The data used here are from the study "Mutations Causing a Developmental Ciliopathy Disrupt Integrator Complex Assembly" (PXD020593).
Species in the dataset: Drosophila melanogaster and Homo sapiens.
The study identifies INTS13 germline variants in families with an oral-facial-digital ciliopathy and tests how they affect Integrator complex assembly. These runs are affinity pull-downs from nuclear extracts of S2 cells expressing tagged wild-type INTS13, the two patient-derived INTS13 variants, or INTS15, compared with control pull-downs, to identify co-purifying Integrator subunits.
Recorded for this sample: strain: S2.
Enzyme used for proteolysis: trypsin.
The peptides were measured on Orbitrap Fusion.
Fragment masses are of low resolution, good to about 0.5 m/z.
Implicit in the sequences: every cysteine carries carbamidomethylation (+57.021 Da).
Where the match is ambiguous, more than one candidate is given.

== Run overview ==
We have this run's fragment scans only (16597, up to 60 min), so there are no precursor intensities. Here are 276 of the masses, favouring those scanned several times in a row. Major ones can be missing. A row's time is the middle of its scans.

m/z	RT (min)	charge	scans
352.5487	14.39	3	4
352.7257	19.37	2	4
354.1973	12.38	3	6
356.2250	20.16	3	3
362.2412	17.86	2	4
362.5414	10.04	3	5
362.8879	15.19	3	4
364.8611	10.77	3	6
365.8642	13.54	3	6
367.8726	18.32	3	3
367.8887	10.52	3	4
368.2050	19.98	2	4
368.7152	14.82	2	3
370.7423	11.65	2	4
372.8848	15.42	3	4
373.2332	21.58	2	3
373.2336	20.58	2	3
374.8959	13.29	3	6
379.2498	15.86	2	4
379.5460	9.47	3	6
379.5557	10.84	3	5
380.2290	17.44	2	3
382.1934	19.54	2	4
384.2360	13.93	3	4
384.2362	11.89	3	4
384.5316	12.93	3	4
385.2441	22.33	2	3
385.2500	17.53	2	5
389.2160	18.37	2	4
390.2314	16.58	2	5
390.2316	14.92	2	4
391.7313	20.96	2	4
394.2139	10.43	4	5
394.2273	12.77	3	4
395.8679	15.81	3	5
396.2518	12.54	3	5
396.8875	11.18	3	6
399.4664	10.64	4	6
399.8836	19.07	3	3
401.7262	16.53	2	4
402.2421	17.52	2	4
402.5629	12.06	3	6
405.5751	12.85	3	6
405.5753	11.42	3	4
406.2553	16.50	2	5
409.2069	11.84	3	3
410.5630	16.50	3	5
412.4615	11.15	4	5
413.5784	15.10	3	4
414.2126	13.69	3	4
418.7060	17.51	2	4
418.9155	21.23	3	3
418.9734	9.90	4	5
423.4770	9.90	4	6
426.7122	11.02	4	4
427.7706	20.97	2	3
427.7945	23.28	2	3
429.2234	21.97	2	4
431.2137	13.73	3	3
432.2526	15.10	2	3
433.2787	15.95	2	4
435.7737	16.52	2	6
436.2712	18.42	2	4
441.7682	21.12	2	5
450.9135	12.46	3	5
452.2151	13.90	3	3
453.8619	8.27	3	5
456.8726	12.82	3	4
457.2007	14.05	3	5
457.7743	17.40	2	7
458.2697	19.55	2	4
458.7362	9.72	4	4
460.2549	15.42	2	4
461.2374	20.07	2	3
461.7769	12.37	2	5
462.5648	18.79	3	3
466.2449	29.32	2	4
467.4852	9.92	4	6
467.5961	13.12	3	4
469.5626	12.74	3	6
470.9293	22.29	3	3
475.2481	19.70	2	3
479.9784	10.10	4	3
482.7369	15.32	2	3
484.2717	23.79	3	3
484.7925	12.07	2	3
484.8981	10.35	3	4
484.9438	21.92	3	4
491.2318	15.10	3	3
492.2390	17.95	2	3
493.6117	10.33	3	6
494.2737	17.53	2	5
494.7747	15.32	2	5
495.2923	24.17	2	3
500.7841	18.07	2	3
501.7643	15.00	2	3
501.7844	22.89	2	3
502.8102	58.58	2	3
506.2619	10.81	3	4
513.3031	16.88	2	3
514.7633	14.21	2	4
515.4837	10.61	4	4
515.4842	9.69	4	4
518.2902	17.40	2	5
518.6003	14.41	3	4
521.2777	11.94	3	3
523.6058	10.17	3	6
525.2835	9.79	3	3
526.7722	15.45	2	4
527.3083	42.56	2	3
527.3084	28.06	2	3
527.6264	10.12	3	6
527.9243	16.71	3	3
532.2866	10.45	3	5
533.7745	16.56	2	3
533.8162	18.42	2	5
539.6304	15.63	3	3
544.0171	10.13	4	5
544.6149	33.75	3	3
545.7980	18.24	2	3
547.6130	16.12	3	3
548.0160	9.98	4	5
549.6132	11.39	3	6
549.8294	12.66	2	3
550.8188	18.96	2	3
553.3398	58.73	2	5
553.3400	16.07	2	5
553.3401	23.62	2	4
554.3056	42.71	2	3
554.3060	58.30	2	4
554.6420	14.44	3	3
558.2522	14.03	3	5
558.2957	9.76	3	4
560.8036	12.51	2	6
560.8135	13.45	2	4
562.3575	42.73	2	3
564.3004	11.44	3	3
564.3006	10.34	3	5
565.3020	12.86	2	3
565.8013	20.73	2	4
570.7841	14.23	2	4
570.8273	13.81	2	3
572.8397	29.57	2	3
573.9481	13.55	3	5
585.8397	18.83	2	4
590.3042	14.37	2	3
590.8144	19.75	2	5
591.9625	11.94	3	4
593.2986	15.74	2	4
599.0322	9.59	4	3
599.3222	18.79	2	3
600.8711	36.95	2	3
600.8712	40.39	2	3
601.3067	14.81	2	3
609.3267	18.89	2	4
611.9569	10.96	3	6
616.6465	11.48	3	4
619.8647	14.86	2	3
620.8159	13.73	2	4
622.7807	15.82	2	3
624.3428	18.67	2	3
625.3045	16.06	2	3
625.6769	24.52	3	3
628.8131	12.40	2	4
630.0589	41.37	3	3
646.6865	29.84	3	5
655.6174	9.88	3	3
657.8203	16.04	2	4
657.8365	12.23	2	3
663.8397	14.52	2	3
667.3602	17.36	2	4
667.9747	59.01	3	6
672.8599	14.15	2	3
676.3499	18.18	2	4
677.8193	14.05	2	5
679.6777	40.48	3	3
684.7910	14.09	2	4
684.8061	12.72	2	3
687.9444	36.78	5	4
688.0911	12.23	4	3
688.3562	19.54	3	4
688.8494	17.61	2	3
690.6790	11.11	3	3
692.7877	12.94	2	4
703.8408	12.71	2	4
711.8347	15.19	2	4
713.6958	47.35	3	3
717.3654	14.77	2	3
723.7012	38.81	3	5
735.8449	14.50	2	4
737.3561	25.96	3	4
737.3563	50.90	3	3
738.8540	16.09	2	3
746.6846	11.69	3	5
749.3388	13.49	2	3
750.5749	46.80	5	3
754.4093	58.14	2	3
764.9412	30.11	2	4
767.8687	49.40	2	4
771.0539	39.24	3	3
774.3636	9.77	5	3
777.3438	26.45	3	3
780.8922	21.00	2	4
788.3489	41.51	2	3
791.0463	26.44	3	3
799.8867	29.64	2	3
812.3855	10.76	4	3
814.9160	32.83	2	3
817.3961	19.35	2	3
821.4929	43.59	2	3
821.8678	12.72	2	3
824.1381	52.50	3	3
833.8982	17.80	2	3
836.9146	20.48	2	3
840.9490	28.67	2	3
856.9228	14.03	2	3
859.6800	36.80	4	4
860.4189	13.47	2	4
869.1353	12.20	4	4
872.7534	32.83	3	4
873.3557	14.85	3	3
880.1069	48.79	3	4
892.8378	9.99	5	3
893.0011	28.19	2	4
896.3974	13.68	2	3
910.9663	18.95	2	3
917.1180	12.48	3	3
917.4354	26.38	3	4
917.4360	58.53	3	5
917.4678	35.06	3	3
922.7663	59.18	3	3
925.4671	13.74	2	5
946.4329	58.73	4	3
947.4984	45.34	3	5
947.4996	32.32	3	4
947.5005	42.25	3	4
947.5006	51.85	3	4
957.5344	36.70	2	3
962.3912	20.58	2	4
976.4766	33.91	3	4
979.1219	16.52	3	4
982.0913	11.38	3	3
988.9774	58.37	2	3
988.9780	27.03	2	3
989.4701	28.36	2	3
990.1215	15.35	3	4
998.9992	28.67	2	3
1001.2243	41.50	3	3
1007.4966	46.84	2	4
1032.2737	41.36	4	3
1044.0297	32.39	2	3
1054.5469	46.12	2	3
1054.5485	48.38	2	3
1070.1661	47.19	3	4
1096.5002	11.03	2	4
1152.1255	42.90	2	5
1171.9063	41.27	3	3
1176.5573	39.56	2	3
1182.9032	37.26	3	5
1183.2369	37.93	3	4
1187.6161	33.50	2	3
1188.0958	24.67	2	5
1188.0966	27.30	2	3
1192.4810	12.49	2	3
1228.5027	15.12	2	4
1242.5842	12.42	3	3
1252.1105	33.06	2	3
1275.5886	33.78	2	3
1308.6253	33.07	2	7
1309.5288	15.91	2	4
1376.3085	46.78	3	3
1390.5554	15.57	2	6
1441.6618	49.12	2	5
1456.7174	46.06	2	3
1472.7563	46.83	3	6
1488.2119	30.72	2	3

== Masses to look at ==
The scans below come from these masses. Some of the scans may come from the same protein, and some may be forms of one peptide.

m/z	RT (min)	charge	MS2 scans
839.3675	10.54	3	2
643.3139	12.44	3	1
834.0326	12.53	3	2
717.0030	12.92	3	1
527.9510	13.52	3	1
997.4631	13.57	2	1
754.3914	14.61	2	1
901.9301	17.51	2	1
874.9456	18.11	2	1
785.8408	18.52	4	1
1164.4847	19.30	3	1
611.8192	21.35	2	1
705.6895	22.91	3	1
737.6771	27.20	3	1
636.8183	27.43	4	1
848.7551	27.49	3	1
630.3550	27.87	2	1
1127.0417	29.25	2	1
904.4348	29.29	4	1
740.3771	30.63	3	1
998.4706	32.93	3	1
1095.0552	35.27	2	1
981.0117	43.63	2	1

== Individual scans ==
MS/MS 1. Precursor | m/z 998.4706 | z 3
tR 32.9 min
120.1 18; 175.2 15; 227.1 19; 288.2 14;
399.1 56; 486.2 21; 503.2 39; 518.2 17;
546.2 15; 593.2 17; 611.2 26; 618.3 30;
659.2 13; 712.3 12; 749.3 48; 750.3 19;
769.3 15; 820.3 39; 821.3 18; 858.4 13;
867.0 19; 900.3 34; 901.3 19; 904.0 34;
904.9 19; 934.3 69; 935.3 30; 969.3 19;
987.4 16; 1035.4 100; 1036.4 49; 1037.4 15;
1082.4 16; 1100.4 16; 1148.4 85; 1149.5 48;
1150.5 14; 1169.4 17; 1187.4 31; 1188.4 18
Ions assigned: 175.2 y1, 288.2 y2, 503.2 y4, 618.3 y5, 749.3 y6, 820.3 y7, 934.3 y8, 1035.4 y9, 518.2 y9++, 1148.4 y10, 904.0 y16++, 611.2 b6, 712.3 b7, 769.3 b8, 900.3 b9, 987.4 b10, 1100.4 b11, 1187.4 b12, 867.0 b17++, 486.2 y4-NH3, 593.2 b6-H2O, 969.3 b10-H2O, 1082.4 b11-H2O, 1169.4 b12-H2O, 120.1 Imm-F, 750.3 y6 13C, 821.3 y7 13C, 901.3 b9 13C, 935.3 y8 13C, 1036.4 y9 13C, 1149.5 y10 13C
Putative peptide: GHSDTITGMSLSPEGDFILTNAMDNTLR (confidence 99%)
Source protein: U5 small nuclear ribonucleoprotein 40 kDa protein (Dmel\CG3436, Q9VPL0)

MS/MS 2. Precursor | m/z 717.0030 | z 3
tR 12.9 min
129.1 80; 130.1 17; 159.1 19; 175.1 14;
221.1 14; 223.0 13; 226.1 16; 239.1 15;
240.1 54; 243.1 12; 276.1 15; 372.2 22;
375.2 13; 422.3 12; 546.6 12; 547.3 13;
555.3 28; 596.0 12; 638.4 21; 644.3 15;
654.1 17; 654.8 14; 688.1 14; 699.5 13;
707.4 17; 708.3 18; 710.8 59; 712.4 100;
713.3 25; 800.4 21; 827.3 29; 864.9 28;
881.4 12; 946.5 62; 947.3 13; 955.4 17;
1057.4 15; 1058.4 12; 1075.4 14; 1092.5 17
Ions assigned: 175.1 y1, 712.4 y6, 827.3 y7, 955.4 y8, 1092.5 y9, 546.6 y9++, 800.4 y13++, 864.9 y14++, 946.5 y15++, 276.1 b4++, 1057.4 b8, 1075.4 y9-NH3, 240.1 b2-H2O, 713.3 y6 13C, 1058.4 b8 13C
Putative peptide: EKYEEYSQHQDPAQLQR (confidence 99%)
Source protein: Bromodomain containing 7/9 (Brd7-9, Q9VLX2)

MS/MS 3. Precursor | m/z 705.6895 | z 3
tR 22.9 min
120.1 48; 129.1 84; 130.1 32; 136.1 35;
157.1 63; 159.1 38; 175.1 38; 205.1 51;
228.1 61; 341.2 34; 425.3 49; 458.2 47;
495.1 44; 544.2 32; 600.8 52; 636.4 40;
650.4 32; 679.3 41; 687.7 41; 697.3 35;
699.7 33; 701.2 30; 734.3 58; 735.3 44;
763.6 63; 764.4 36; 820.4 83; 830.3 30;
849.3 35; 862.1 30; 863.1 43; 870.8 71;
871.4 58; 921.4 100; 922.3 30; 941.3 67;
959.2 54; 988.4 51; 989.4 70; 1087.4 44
Ions assigned: 175.1 y1, 458.2 y4, 701.2 y6, 830.3 y7, 959.2 y8, 1087.4 y9, 544.2 y9++, 600.8 y10++, 650.4 y11++, 763.6 y13++, 820.4 y14++, 870.8 y15++, 921.4 y16++, 157.1 y1-H2O, 862.1 y15-H2O++, 699.7 p-H2O+++
Putative peptide: DGTTTLNLVIKEENEGPER (confidence 99%)
Source protein: Bromodomain containing 7/9 (Brd7-9, Q9VLX2)

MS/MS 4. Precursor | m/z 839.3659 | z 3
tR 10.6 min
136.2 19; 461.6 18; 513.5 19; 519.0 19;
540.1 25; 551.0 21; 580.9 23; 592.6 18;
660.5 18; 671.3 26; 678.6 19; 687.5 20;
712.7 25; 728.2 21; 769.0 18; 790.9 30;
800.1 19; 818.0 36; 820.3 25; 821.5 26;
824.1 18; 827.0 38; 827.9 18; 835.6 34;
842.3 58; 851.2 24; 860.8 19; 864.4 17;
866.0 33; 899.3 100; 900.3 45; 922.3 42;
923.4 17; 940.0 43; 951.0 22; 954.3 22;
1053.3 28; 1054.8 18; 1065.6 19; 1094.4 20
Ions assigned: 671.3 y9, 728.2 y10, 842.3 y12, 899.3 y13, 580.9 y15++, 954.3 y24++, 790.9 y29+++, 851.2 b11, 922.3 b12, 461.6 b12++, 1053.3 b13, 678.6 b16++, 866.0 b20++, 1065.6 b27++, 1094.4 b28++, 540.1 y7-NH3, 900.3 y13 13C, 923.4 b12 13C
Putative peptide: SGPRPGGGAGGAMNSTNM[+15.9949]GGGGGGGGGGGPR at M+1 (confidence 30%) / SGPRPGGGAGGAMN[+0.9840]STNM[+15.9949]GGGGGGGGGGGPR (confidence 25%) / SGPRPGGGAGGAMNSTN[+0.9840]M[+15.9949]GGGGGGGGGGGPR (confidence 20%) / SGPRPGGGAGGAM[+15.9949]NSTN[+0.9840]MGGGGGGGGGGGPR (confidence 5%)
Source protein: Protein no-on-transient A (nonA, Q04047)

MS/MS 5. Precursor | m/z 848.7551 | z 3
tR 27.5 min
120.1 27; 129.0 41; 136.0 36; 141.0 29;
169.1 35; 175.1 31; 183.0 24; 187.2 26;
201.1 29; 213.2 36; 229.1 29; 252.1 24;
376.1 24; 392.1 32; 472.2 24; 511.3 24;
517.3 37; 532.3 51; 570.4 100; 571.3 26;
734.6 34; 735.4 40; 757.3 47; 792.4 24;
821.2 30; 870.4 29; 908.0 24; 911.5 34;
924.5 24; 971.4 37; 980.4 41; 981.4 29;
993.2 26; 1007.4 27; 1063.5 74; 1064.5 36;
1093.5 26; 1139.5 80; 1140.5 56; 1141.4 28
Ions assigned: 511.3 y4, 757.3 y6, 870.4 y7, 971.4 y8, 1139.5 y10, 570.4 y10++, 1007.4 y18++, 821.2 b8, 129.0 y1-H2O, 924.5 y17-H2O++, 120.1 Imm-F, 1140.5 y10 13C
Putative peptide: AAMEEFAAIKDEVPATIMDNHLK (confidence 90%)
Source protein: Brahma associated protein 155 kDa (mor, Q9VF03)

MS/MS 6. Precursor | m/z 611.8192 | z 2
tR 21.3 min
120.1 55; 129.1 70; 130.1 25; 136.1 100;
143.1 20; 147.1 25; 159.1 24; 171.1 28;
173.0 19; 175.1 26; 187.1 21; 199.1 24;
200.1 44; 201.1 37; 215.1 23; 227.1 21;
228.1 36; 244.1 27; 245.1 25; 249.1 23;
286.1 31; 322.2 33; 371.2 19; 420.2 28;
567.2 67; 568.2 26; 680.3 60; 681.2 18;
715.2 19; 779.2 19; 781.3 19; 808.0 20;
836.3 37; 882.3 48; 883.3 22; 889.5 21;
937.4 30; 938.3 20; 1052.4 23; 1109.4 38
Ions assigned: 147.1 y1, 420.2 y4, 567.2 y5, 680.3 y6, 779.2 y7, 836.3 y8, 937.4 y9, 1052.4 y10, 1109.4 y11, 171.1 b2, 286.1 b3, 129.1 y1-H2O, 143.1 a2, 120.1 Imm-F, 568.2 y5 13C, 681.2 y6 13C, 938.3 y9 13C
Putative peptide: LGDTGVIFGSEK (confidence 99%)
Source protein: Chromosome transmission fidelity 4 (Ctf4, Q494K2)

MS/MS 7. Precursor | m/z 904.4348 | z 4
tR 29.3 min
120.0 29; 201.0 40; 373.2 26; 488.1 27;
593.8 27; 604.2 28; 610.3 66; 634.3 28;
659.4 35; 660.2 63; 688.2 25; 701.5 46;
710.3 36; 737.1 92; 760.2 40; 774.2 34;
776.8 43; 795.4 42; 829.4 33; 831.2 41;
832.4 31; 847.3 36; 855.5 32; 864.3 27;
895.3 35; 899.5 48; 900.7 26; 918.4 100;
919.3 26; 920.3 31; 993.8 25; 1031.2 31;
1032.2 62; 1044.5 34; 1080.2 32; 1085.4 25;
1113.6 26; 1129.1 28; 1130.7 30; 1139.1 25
Ions assigned: 604.2 y5, 774.2 y7, 831.2 y8, 918.4 y9, 1031.2 y10, 1130.7 y11, 760.2 b7, 847.3 b8, 610.3 b11++, 710.3 b13++, 795.4 b15++, 1085.4 b20++, 1113.6 y11-NH3 or b21++, 120.0 Imm-F, 919.3 y9 13C
Putative peptide: HAAHTLESPFQVTAVCFGDTGEQVISGGIDNEVK at M+1 (confidence 85%)
Source protein: U5 small nuclear ribonucleoprotein 40 kDa protein (Dmel\CG3436, Q9VPL0)

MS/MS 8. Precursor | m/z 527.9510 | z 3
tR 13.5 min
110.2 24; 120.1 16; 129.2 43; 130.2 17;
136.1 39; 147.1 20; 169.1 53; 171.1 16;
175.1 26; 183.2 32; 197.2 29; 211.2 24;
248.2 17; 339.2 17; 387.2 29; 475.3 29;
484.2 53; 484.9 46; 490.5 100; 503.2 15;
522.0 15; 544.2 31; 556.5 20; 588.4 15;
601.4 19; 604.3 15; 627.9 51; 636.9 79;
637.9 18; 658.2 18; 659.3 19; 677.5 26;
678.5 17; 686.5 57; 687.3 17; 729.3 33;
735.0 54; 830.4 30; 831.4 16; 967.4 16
Ions assigned: 147.1 y1, 248.2 y2, 544.2 y5, 658.2 y6, 729.3 y7, 830.4 y8, 967.4 y9, 484.2 y9++, 601.4 y11++, 636.9 y12++, 686.5 y13++, 735.0 y14++, 490.5 y14+++, 211.2 b2, 475.3 y9-H2O++, 677.5 y13-H2O++, 183.2 a2, 659.3 b13-NH3++ or b13-H2O++, 522.0 p-H2O+++, 136.1 Imm-Y, 831.4 y8 13C
Putative peptide: LPVAAYHTANPQATK (confidence 99%)
Source protein: Protein MBD-R2 (MBD-R2, Q9VGA4)

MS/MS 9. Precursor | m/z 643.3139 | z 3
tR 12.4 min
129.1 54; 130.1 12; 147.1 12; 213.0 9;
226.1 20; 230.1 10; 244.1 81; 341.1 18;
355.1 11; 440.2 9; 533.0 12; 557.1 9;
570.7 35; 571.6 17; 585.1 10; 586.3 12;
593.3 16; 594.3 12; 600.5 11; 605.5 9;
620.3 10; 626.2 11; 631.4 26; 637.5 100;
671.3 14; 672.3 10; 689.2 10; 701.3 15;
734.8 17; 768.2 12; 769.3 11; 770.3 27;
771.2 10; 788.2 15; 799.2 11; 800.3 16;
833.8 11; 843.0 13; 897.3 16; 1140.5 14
Ions assigned: 147.1 y1, 244.1 y2, 586.3 y5, 701.3 y6, 800.3 y7, 1140.5 y10, 570.7 y10++, 620.3 y11++, 734.8 y13++, 799.2 y14++, 533.0 y14+++, 600.5 y16+++, 689.2 b6, 788.2 b7, 843.0 b15++, 129.1 y1-H2O, 226.1 y2-H2O, 355.1 y3-H2O, 557.1 b5-H2O, 671.3 b6-H2O, 770.3 b7-H2O, 605.5 b11-H2O++, 637.5 p-H2O+++
Putative peptide: ESDKDNVPDKVDNVEPK (confidence 99%)
Source protein: Altered disjunction (ald, B6UW20)

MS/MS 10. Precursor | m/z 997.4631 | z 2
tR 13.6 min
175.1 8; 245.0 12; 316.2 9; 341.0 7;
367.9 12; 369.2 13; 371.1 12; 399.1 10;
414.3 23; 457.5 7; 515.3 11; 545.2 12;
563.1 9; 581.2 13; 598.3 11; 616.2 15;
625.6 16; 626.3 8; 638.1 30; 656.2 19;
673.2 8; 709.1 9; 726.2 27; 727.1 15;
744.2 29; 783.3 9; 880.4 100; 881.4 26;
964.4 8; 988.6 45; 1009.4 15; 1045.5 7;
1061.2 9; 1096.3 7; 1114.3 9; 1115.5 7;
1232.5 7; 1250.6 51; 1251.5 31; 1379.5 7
Ions assigned: 175.1 y1, 414.3 y4, 515.3 y5, 783.3 y8, 880.4 y9, 1009.4 y10, 1250.6 y13, 626.3 y13++, 616.2 b6, 673.2 b7, 744.2 b8, 1114.3 b12, 1232.5 y13-H2O, 369.2 b4-NH3, 598.3 b6-H2O, 656.2 b7-NH3, 1096.3 b12-H2O, 726.2 b8-H2O or y7, 988.6 p-H2O++, 881.4 y9 13C, 1115.5 b12 13C, 1251.5 y13 13C
Putative peptide: QAADETGAPGSEPGPNTPAAR (confidence 99%)
Source protein: GEO10739p1 (CG13381, Q4V604)

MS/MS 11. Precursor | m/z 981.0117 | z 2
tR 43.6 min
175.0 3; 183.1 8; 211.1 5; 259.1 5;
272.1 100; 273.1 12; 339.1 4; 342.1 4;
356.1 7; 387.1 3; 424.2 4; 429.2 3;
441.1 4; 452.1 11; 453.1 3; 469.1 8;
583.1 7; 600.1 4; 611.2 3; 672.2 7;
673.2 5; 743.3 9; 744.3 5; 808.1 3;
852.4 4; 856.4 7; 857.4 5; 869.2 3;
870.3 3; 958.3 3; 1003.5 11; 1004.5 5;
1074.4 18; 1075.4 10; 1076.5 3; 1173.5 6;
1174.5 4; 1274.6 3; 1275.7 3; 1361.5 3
Ions assigned: 175.0 y1, 272.1 y2, 387.1 y3, 672.2 y6, 743.3 y7, 856.4 y8, 1003.5 y9, 1074.4 y10, 1173.5 y11, 1274.6 y12, 1361.5 y13, 259.1 b3, 356.1 b4, 600.1 b6, 958.3 b10, 339.1 b4-NH3, 452.1 b5-NH3, 583.1 b6-NH3, 869.2 b9-H2O, 441.1 a5, 453.1 b5-NH3 13C, 744.3 y7 13C, 1004.5 y9 13C, 1075.4 y10 13C, 1174.5 y11 13C, 1275.7 y12 13C
Putative peptide: SGNPIMSTVAFLASVVDPR (confidence 99%)
Source protein: Brahma associated protein 155 kDa (mor, Q9VF03)

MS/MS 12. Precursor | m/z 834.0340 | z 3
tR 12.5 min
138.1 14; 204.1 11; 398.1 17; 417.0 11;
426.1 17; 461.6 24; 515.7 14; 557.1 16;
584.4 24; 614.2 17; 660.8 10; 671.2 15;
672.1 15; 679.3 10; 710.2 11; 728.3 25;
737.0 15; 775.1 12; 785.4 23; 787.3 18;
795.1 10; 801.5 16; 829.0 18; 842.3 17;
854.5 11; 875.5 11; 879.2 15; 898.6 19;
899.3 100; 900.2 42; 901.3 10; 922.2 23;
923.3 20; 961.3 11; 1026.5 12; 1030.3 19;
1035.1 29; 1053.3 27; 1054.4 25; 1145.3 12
Ions assigned: 557.1 y7, 614.2 y8, 671.2 y9, 728.3 y10, 785.4 y11, 842.3 y12, 899.3 y13, 1030.3 y14, 515.7 y14++, 1145.3 y15, 398.1 b4, 922.2 b12, 461.6 b12++, 1053.3 b13, 584.4 b14++, 801.5 b18++, 710.2 y10-H2O, 426.1 b11++ or y5-NH3, 900.2 y13 13C
Putative peptide: SGPRPGGGAGGAMNSTN[+0.9840]MGGGGGGGGGGGPR (confidence 30%) / SGPRPGGGAGGAMN[+0.9840]STNMGGGGGGGGGGGPR (confidence 5%) / SGPRPGGGAGGAMNSTNMGGGGGGGGGGGPR at M+1 (confidence 5%)
Source protein: Protein no-on-transient A (nonA, Q04047), if the peptide is right

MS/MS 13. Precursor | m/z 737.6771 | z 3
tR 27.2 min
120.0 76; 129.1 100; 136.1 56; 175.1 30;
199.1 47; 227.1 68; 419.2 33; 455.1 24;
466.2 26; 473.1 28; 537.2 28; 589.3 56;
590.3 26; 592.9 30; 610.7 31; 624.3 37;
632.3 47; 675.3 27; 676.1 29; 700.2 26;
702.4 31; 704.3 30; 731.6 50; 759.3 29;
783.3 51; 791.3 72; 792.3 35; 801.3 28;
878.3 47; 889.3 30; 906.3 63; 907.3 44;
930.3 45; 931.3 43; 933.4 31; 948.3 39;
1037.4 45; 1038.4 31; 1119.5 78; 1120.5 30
Ions assigned: 175.1 y1, 419.2 y3, 589.3 y5, 704.3 y6, 791.3 y7, 906.3 y8, 1037.4 y9, 632.3 y11++, 466.2 b4, 537.2 b5, 700.2 b6, 801.3 b7, 948.3 b8, 783.3 b7-H2O, 930.3 b8-H2O, 731.6 p-H2O+++, 120.0 Imm-F, 136.1 Imm-Y, 590.3 y5 13C, 792.3 y7 13C, 907.3 y8 13C, 1038.4 y9 13C
Putative peptide: NTIHAYTFPEMDSDGILMR (confidence 99%)
Source protein: Chromosome transmission fidelity 4 (Ctf4, Q494K2)

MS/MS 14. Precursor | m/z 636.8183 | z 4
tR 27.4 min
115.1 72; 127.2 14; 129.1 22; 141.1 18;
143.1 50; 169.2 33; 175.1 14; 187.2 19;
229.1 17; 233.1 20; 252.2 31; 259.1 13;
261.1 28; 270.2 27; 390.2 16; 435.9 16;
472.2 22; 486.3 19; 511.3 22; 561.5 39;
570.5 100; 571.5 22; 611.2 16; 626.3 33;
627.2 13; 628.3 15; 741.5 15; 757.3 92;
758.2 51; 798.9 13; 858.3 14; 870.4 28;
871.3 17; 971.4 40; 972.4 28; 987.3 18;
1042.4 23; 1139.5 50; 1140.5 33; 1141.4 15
The same neutral mass as scan 5, at another charge and at about the same time. Recurring here: that scan's y4, y6, y7, y8, y10 and y10++.
Ions assigned: 511.3 y4, 626.3 y5, 757.3 y6, 870.4 y7, 435.9 y7++, 971.4 y8, 486.3 y8++, 1042.4 y9, 1139.5 y10, 570.5 y10++, 143.1 b2, 115.1 a2, 627.2 y5 13C, 758.2 y6 13C, 871.3 y7 13C, 972.4 y8 13C, 1140.5 y10 13C
Putative peptide: AAMEEFAAIKDEVPATIMDNHLK (confidence 90%)
Source protein: Brahma associated protein 155 kDa (mor, Q9VF03)

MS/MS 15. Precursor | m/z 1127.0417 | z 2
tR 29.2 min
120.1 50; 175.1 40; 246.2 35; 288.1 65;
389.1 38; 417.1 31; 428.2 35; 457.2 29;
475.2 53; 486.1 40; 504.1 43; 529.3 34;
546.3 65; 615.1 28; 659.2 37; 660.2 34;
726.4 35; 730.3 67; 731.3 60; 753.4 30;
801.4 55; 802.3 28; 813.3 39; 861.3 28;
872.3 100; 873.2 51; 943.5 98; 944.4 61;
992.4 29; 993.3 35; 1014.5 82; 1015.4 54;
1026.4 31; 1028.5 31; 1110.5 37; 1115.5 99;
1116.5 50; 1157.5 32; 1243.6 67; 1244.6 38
Ions assigned: 246.2 y2, 475.2 y5, 546.3 y6, 659.2 y7, 730.3 y8, 801.4 y9, 872.3 y10, 943.5 y11, 1014.5 y12, 1115.5 y13, 1243.6 y14, 288.1 b3, 457.2 y5-H2O, 417.1 b4-H2O, 504.1 b5-H2O, 861.3 b8-H2O, 992.4 b9-H2O, 993.3 b9-NH3, 120.1 Imm-F, 802.3 y9 13C, 873.2 y10 13C, 944.4 y11 13C, 1015.4 y12 13C, 1116.5 y13 13C, 1244.6 y14 13C
Putative peptide: EGTFSENNMQTAAAAALASAAVK (confidence 99%)
Source protein: Brahma associated protein 155 kDa (mor, Q9VF03)

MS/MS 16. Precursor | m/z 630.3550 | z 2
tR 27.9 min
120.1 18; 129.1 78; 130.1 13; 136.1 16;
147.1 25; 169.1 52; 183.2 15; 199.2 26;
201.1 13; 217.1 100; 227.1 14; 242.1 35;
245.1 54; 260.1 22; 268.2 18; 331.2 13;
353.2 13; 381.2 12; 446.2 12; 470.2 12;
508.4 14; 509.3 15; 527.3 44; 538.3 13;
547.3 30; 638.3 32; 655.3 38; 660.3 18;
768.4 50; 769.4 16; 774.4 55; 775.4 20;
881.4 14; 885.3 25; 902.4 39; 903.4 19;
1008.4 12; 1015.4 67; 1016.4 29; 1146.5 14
Ions assigned: 147.1 y1, 260.1 y2, 331.2 y3, 446.2 y4, 547.3 y5, 660.3 y6, 774.4 y7, 902.4 y8, 1015.4 y9, 508.4 y9++, 1146.5 y10, 245.1 b2, 129.1 y1-H2O, 242.1 y2-H2O, 885.3 y8-NH3, 227.1 b2-H2O, 217.1 a2, 775.4 y7 13C, 903.4 y8 13C, 1016.4 y9 13C
Putative peptide: IMLQNLTDALK (confidence 99%)
Source protein: Integrator complex subunit 11 (IntS11, Q9VAH9)

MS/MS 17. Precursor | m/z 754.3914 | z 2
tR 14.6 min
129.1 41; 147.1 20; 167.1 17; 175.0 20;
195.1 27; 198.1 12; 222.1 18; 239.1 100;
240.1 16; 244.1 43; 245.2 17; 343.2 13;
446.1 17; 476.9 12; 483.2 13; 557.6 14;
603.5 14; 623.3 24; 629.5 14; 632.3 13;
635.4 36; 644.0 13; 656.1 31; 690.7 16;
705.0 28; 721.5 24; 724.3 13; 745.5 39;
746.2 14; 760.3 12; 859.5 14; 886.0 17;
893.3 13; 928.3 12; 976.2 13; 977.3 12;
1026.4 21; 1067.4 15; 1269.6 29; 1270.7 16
Ions assigned: 147.1 y1, 244.1 y2, 343.2 y3, 1269.6 y12, 635.4 y12++, 239.1 b2, 623.3 b6, 483.2 b9++, 129.1 y1-H2O, 222.1 b2-NH3, 745.5 p-H2O++, 1270.7 y12 13C
Putative peptide: THPSSIDQVEAVPK (confidence 90%)
Source protein: Protein MBD-R2 (MBD-R2, Q9VGA4)

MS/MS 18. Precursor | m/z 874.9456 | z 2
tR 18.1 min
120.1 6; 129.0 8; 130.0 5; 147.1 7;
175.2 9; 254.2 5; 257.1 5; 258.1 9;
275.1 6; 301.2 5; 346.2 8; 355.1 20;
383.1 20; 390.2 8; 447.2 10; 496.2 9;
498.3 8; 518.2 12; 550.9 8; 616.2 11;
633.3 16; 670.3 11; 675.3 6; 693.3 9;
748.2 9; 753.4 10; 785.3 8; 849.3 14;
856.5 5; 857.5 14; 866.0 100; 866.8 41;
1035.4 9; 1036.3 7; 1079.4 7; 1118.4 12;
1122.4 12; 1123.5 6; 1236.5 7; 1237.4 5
Ions assigned: 147.1 y1, 275.1 y2, 346.2 y3, 447.2 y4, 518.2 y5, 1079.4 y10, 633.3 y12++, 748.2 y14++, 254.2 b2, 383.1 b3, 670.3 b6, 785.3 b7, 1118.4 b10, 616.2 b11++, 257.1 y2-H2O, 258.1 y2-NH3, 550.9 b10-H2O++, 355.1 a3, 866.0 p-H2O++, 120.1 Imm-F
Putative peptide: RPETADDVSFIATAQK (confidence 99%)
Source protein: Caprin homolog (Capr, Q9I7D3)

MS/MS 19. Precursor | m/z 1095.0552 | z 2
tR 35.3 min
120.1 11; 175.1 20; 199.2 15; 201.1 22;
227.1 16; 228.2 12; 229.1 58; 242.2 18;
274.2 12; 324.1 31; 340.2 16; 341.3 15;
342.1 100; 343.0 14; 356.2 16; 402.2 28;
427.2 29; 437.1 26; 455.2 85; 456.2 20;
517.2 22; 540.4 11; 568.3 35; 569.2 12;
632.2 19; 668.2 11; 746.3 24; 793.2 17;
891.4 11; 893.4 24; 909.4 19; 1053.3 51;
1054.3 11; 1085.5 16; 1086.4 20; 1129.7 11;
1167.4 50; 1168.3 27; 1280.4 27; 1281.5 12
Ions assigned: 175.1 y1, 274.2 y2, 402.2 y3, 517.2 y4, 632.2 y5, 746.3 y6, 893.4 y7, 1053.3 y8, 1167.4 y9, 1280.4 y10, 229.1 b2, 342.1 b3, 455.2 b4, 568.3 b5, 909.4 b8, 324.1 b3-H2O, 437.1 b4-H2O, 891.4 b8-H2O, 201.1 a2, 427.2 a4, 120.1 Imm-F, 456.2 b4 13C, 569.2 b5 13C, 1054.3 y8 13C, 1168.3 y9 13C, 1281.5 y10 13C
Putative peptide: EVLIIQNVLNCFNDDQVR (confidence 99%)
Source protein: Caprin homolog (Capr, Q9I7D3)

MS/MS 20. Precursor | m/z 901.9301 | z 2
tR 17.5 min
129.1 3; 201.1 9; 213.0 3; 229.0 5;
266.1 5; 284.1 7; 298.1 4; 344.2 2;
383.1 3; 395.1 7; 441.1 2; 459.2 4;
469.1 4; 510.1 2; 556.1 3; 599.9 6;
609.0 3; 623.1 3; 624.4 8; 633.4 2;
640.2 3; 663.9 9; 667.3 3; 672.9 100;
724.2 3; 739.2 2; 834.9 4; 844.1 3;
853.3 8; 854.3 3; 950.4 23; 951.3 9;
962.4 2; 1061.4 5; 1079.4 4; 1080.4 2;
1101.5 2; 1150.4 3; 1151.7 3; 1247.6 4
Ions assigned: 284.1 y2, 383.1 y3, 640.2 y5, 739.2 y6, 1079.4 y9, 1150.4 y10, 1247.6 y11, 624.4 y11++, 672.9 y12++, 229.0 b2, 344.2 b3, 459.2 b4, 556.1 b5, 724.2 b7, 129.1 y1-H2O, 266.1 y2-H2O, 1061.4 y9-H2O, 663.9 y12-H2O++, 441.1 b4-H2O, 201.1 a2, 853.3 b8 or y7, 950.4 b9 or y8, 1080.4 y9 13C
Putative peptide: DLDDPPAEPNVQEVHK (confidence 99%)
Source protein: Brahma associated protein 155 kDa (mor, Q9VF03)

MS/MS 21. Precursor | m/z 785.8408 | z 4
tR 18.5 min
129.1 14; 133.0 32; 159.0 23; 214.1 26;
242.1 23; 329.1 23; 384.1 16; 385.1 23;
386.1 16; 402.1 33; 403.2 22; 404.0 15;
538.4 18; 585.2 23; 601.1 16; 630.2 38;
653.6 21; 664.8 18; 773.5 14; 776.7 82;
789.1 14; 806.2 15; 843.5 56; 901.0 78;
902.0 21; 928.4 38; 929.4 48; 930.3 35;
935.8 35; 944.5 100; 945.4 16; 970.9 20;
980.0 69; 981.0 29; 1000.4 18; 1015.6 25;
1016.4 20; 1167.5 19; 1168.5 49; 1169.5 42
Ions assigned: 843.5 y15++, 601.1 y16+++, 944.5 y17++, 980.0 y18++, 970.9 y18-H2O++, 630.2 y5 or y17+++, 806.2 b7 or y14-H2O++, 901.0 y16++ or b18++, 1015.6 y8 or y19++, 159.0 Imm-W
Putative peptide: WSSEMNAMSSAASN[+0.9840]GSSNTSHKQEWATPR (confidence 80%)
Source protein: Caprin homolog (Capr, Q9I7D3), if the peptide is right

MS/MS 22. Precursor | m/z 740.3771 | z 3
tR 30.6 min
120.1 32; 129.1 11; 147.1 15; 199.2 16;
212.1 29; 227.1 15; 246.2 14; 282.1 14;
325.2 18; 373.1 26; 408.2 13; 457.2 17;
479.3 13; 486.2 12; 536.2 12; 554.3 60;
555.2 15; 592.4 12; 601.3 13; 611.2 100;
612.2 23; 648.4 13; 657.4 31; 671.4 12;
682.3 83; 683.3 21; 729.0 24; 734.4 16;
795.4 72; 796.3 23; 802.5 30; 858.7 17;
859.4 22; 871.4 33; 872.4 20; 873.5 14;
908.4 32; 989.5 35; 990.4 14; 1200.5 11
Ions assigned: 147.1 y1, 246.2 y2, 871.4 y8, 671.4 y12++, 729.0 y13++, 802.5 y14++, 859.4 y15++, 989.5 y17++, 129.1 y1-H2O, 373.1 b3-NH3, 734.4 p-H2O+++, 120.1 Imm-F, 872.4 y8 13C
Putative peptide: QNFLLFDMTTHPLSDNVVK (confidence 99%)
Source protein: Golgi phosphoprotein 3 homolog sauron (sau, Q9VQ93)

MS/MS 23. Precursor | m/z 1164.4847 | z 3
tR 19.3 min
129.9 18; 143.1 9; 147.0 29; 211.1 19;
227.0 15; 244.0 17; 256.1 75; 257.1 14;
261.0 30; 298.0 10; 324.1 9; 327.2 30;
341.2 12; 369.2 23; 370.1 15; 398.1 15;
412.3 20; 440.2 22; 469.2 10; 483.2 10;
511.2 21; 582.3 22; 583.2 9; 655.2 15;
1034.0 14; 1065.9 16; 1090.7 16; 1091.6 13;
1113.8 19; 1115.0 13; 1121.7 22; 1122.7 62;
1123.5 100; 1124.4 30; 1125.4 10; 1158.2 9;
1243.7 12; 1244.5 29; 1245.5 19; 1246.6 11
Ions assigned: 147.0 y1, 261.0 y2, 143.1 b2, 256.1 b3, 369.2 b4, 440.2 b5, 511.2 b6, 582.3 b7, 327.2 b8++, 1034.0 b19++, 129.9 y1-NH3, 244.0 y2-NH3, 341.2 a4, 412.3 a5, 1158.2 p-H2O+++, 583.2 b7 13C
Putative peptide: AALLAAAAQQQHQQLEEQHDDDDGDGDDDENQ at M+1 (confidence 35%) / AALLAAAAQQQHQQLEEQHDDDDGDGDDDEN[+0.9840]Q (confidence 15%) / AALLAAAAQQQHQQLEEQ[+0.9840]HDDDDGDGDDDENQ (confidence 5%) / AALLAAAAQQ[+0.9840]QHQQLEEQHDDDDGDGDDDENQ (confidence 5%)
Source protein: High mobility group protein DSP1 (Dsp1, Q24537), if the peptide is right

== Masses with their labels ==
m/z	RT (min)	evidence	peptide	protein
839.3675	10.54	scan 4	SGPRPGGGAGGAMNSTNM[+15.9949]GGGGGGGGGGGPR at M+1 (modification uncertain)	nonA
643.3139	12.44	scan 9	ESDKDNVPDKVDNVEPK	ald
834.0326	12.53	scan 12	SGPRPGGGAGGAMNSTN[+0.9840]MGGGGGGGGGGGPR (only a guess)	nonA, if the peptide is right
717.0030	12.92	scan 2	EKYEEYSQHQDPAQLQR	Brd7-9
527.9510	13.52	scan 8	LPVAAYHTANPQATK	MBD-R2
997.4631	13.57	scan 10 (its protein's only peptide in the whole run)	QAADETGAPGSEPGPNTPAAR	GEO10739p1 (Q4V604) (rests on one peptide)
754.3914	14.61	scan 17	THPSSIDQVEAVPK	MBD-R2
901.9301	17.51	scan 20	DLDDPPAEPNVQEVHK	mor
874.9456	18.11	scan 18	RPETADDVSFIATAQK	Capr
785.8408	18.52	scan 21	WSSEMNAMSSAASN[+0.9840]GSSNTSHKQEWATPR (uncertain)	Capr, if the peptide is right
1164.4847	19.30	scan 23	AALLAAAAQQQHQQLEEQHDDDDGDGDDDENQ at M+1 (only a guess)	Dsp1, if the peptide is right
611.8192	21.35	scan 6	LGDTGVIFGSEK	Ctf4
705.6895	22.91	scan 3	DGTTTLNLVIKEENEGPER	Brd7-9
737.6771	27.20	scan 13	NTIHAYTFPEMDSDGILMR	Ctf4
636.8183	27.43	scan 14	AAMEEFAAIKDEVPATIMDNHLK	mor
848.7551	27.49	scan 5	AAMEEFAAIKDEVPATIMDNHLK	mor
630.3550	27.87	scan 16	IMLQNLTDALK	IntS11
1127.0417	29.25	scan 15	EGTFSENNMQTAAAAALASAAVK	mor
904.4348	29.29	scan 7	HAAHTLESPFQVTAVCFGDTGEQVISGGIDNEVK at M+1	U5 small nuclear ribonucleoprotein 40 kDa protein (Q9VPL0)
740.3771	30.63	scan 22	QNFLLFDMTTHPLSDNVVK	sau
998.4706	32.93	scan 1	GHSDTITGMSLSPEGDFILTNAMDNTLR	U5 small nuclear ribonucleoprotein 40 kDa protein (Q9VPL0)
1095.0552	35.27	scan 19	EVLIIQNVLNCFNDDQVR	Capr
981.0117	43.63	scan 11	SGNPIMSTVAFLASVVDPR	mor

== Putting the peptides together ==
- Scans 1 and 7: 2 peptides of U5 small nuclear ribonucleoprotein 40 kDa protein (Dmel\CG3436, Q9VPL0). These scans cover residues 174-207 and 222-249 of its 347 residues.
- Scans 2 and 3: 2 peptides of Bromodomain containing 7/9 (Brd7-9, Q9VLX2). These scans cover residues 16-32 and 497-515 of its 861 residues.
- Scans 5, 11, 14, 15 and 20: 4 peptides of Brahma associated protein 155 kDa (mor, Q9VF03). These scans cover residues 347-362, 723-741, 749-771 and 938-960 of its 1209 residues.
- Scans 6 and 13: 2 peptides of Chromosome transmission fidelity 4 (Ctf4, Q494K2). These scans cover residues 74-92 and 878-889 of its 895 residues.
- Scans 8 and 17: 2 peptides of Protein MBD-R2 (MBD-R2, Q9VGA4). These scans cover residues 686-699 and 987-1001 of its 1169 residues.
- Scans 18 and 19: 2 peptides of Caprin homolog (Capr, Q9I7D3). These scans cover residues 203-220 and 252-267 of its 961 residues. Scan 21 may belong here too.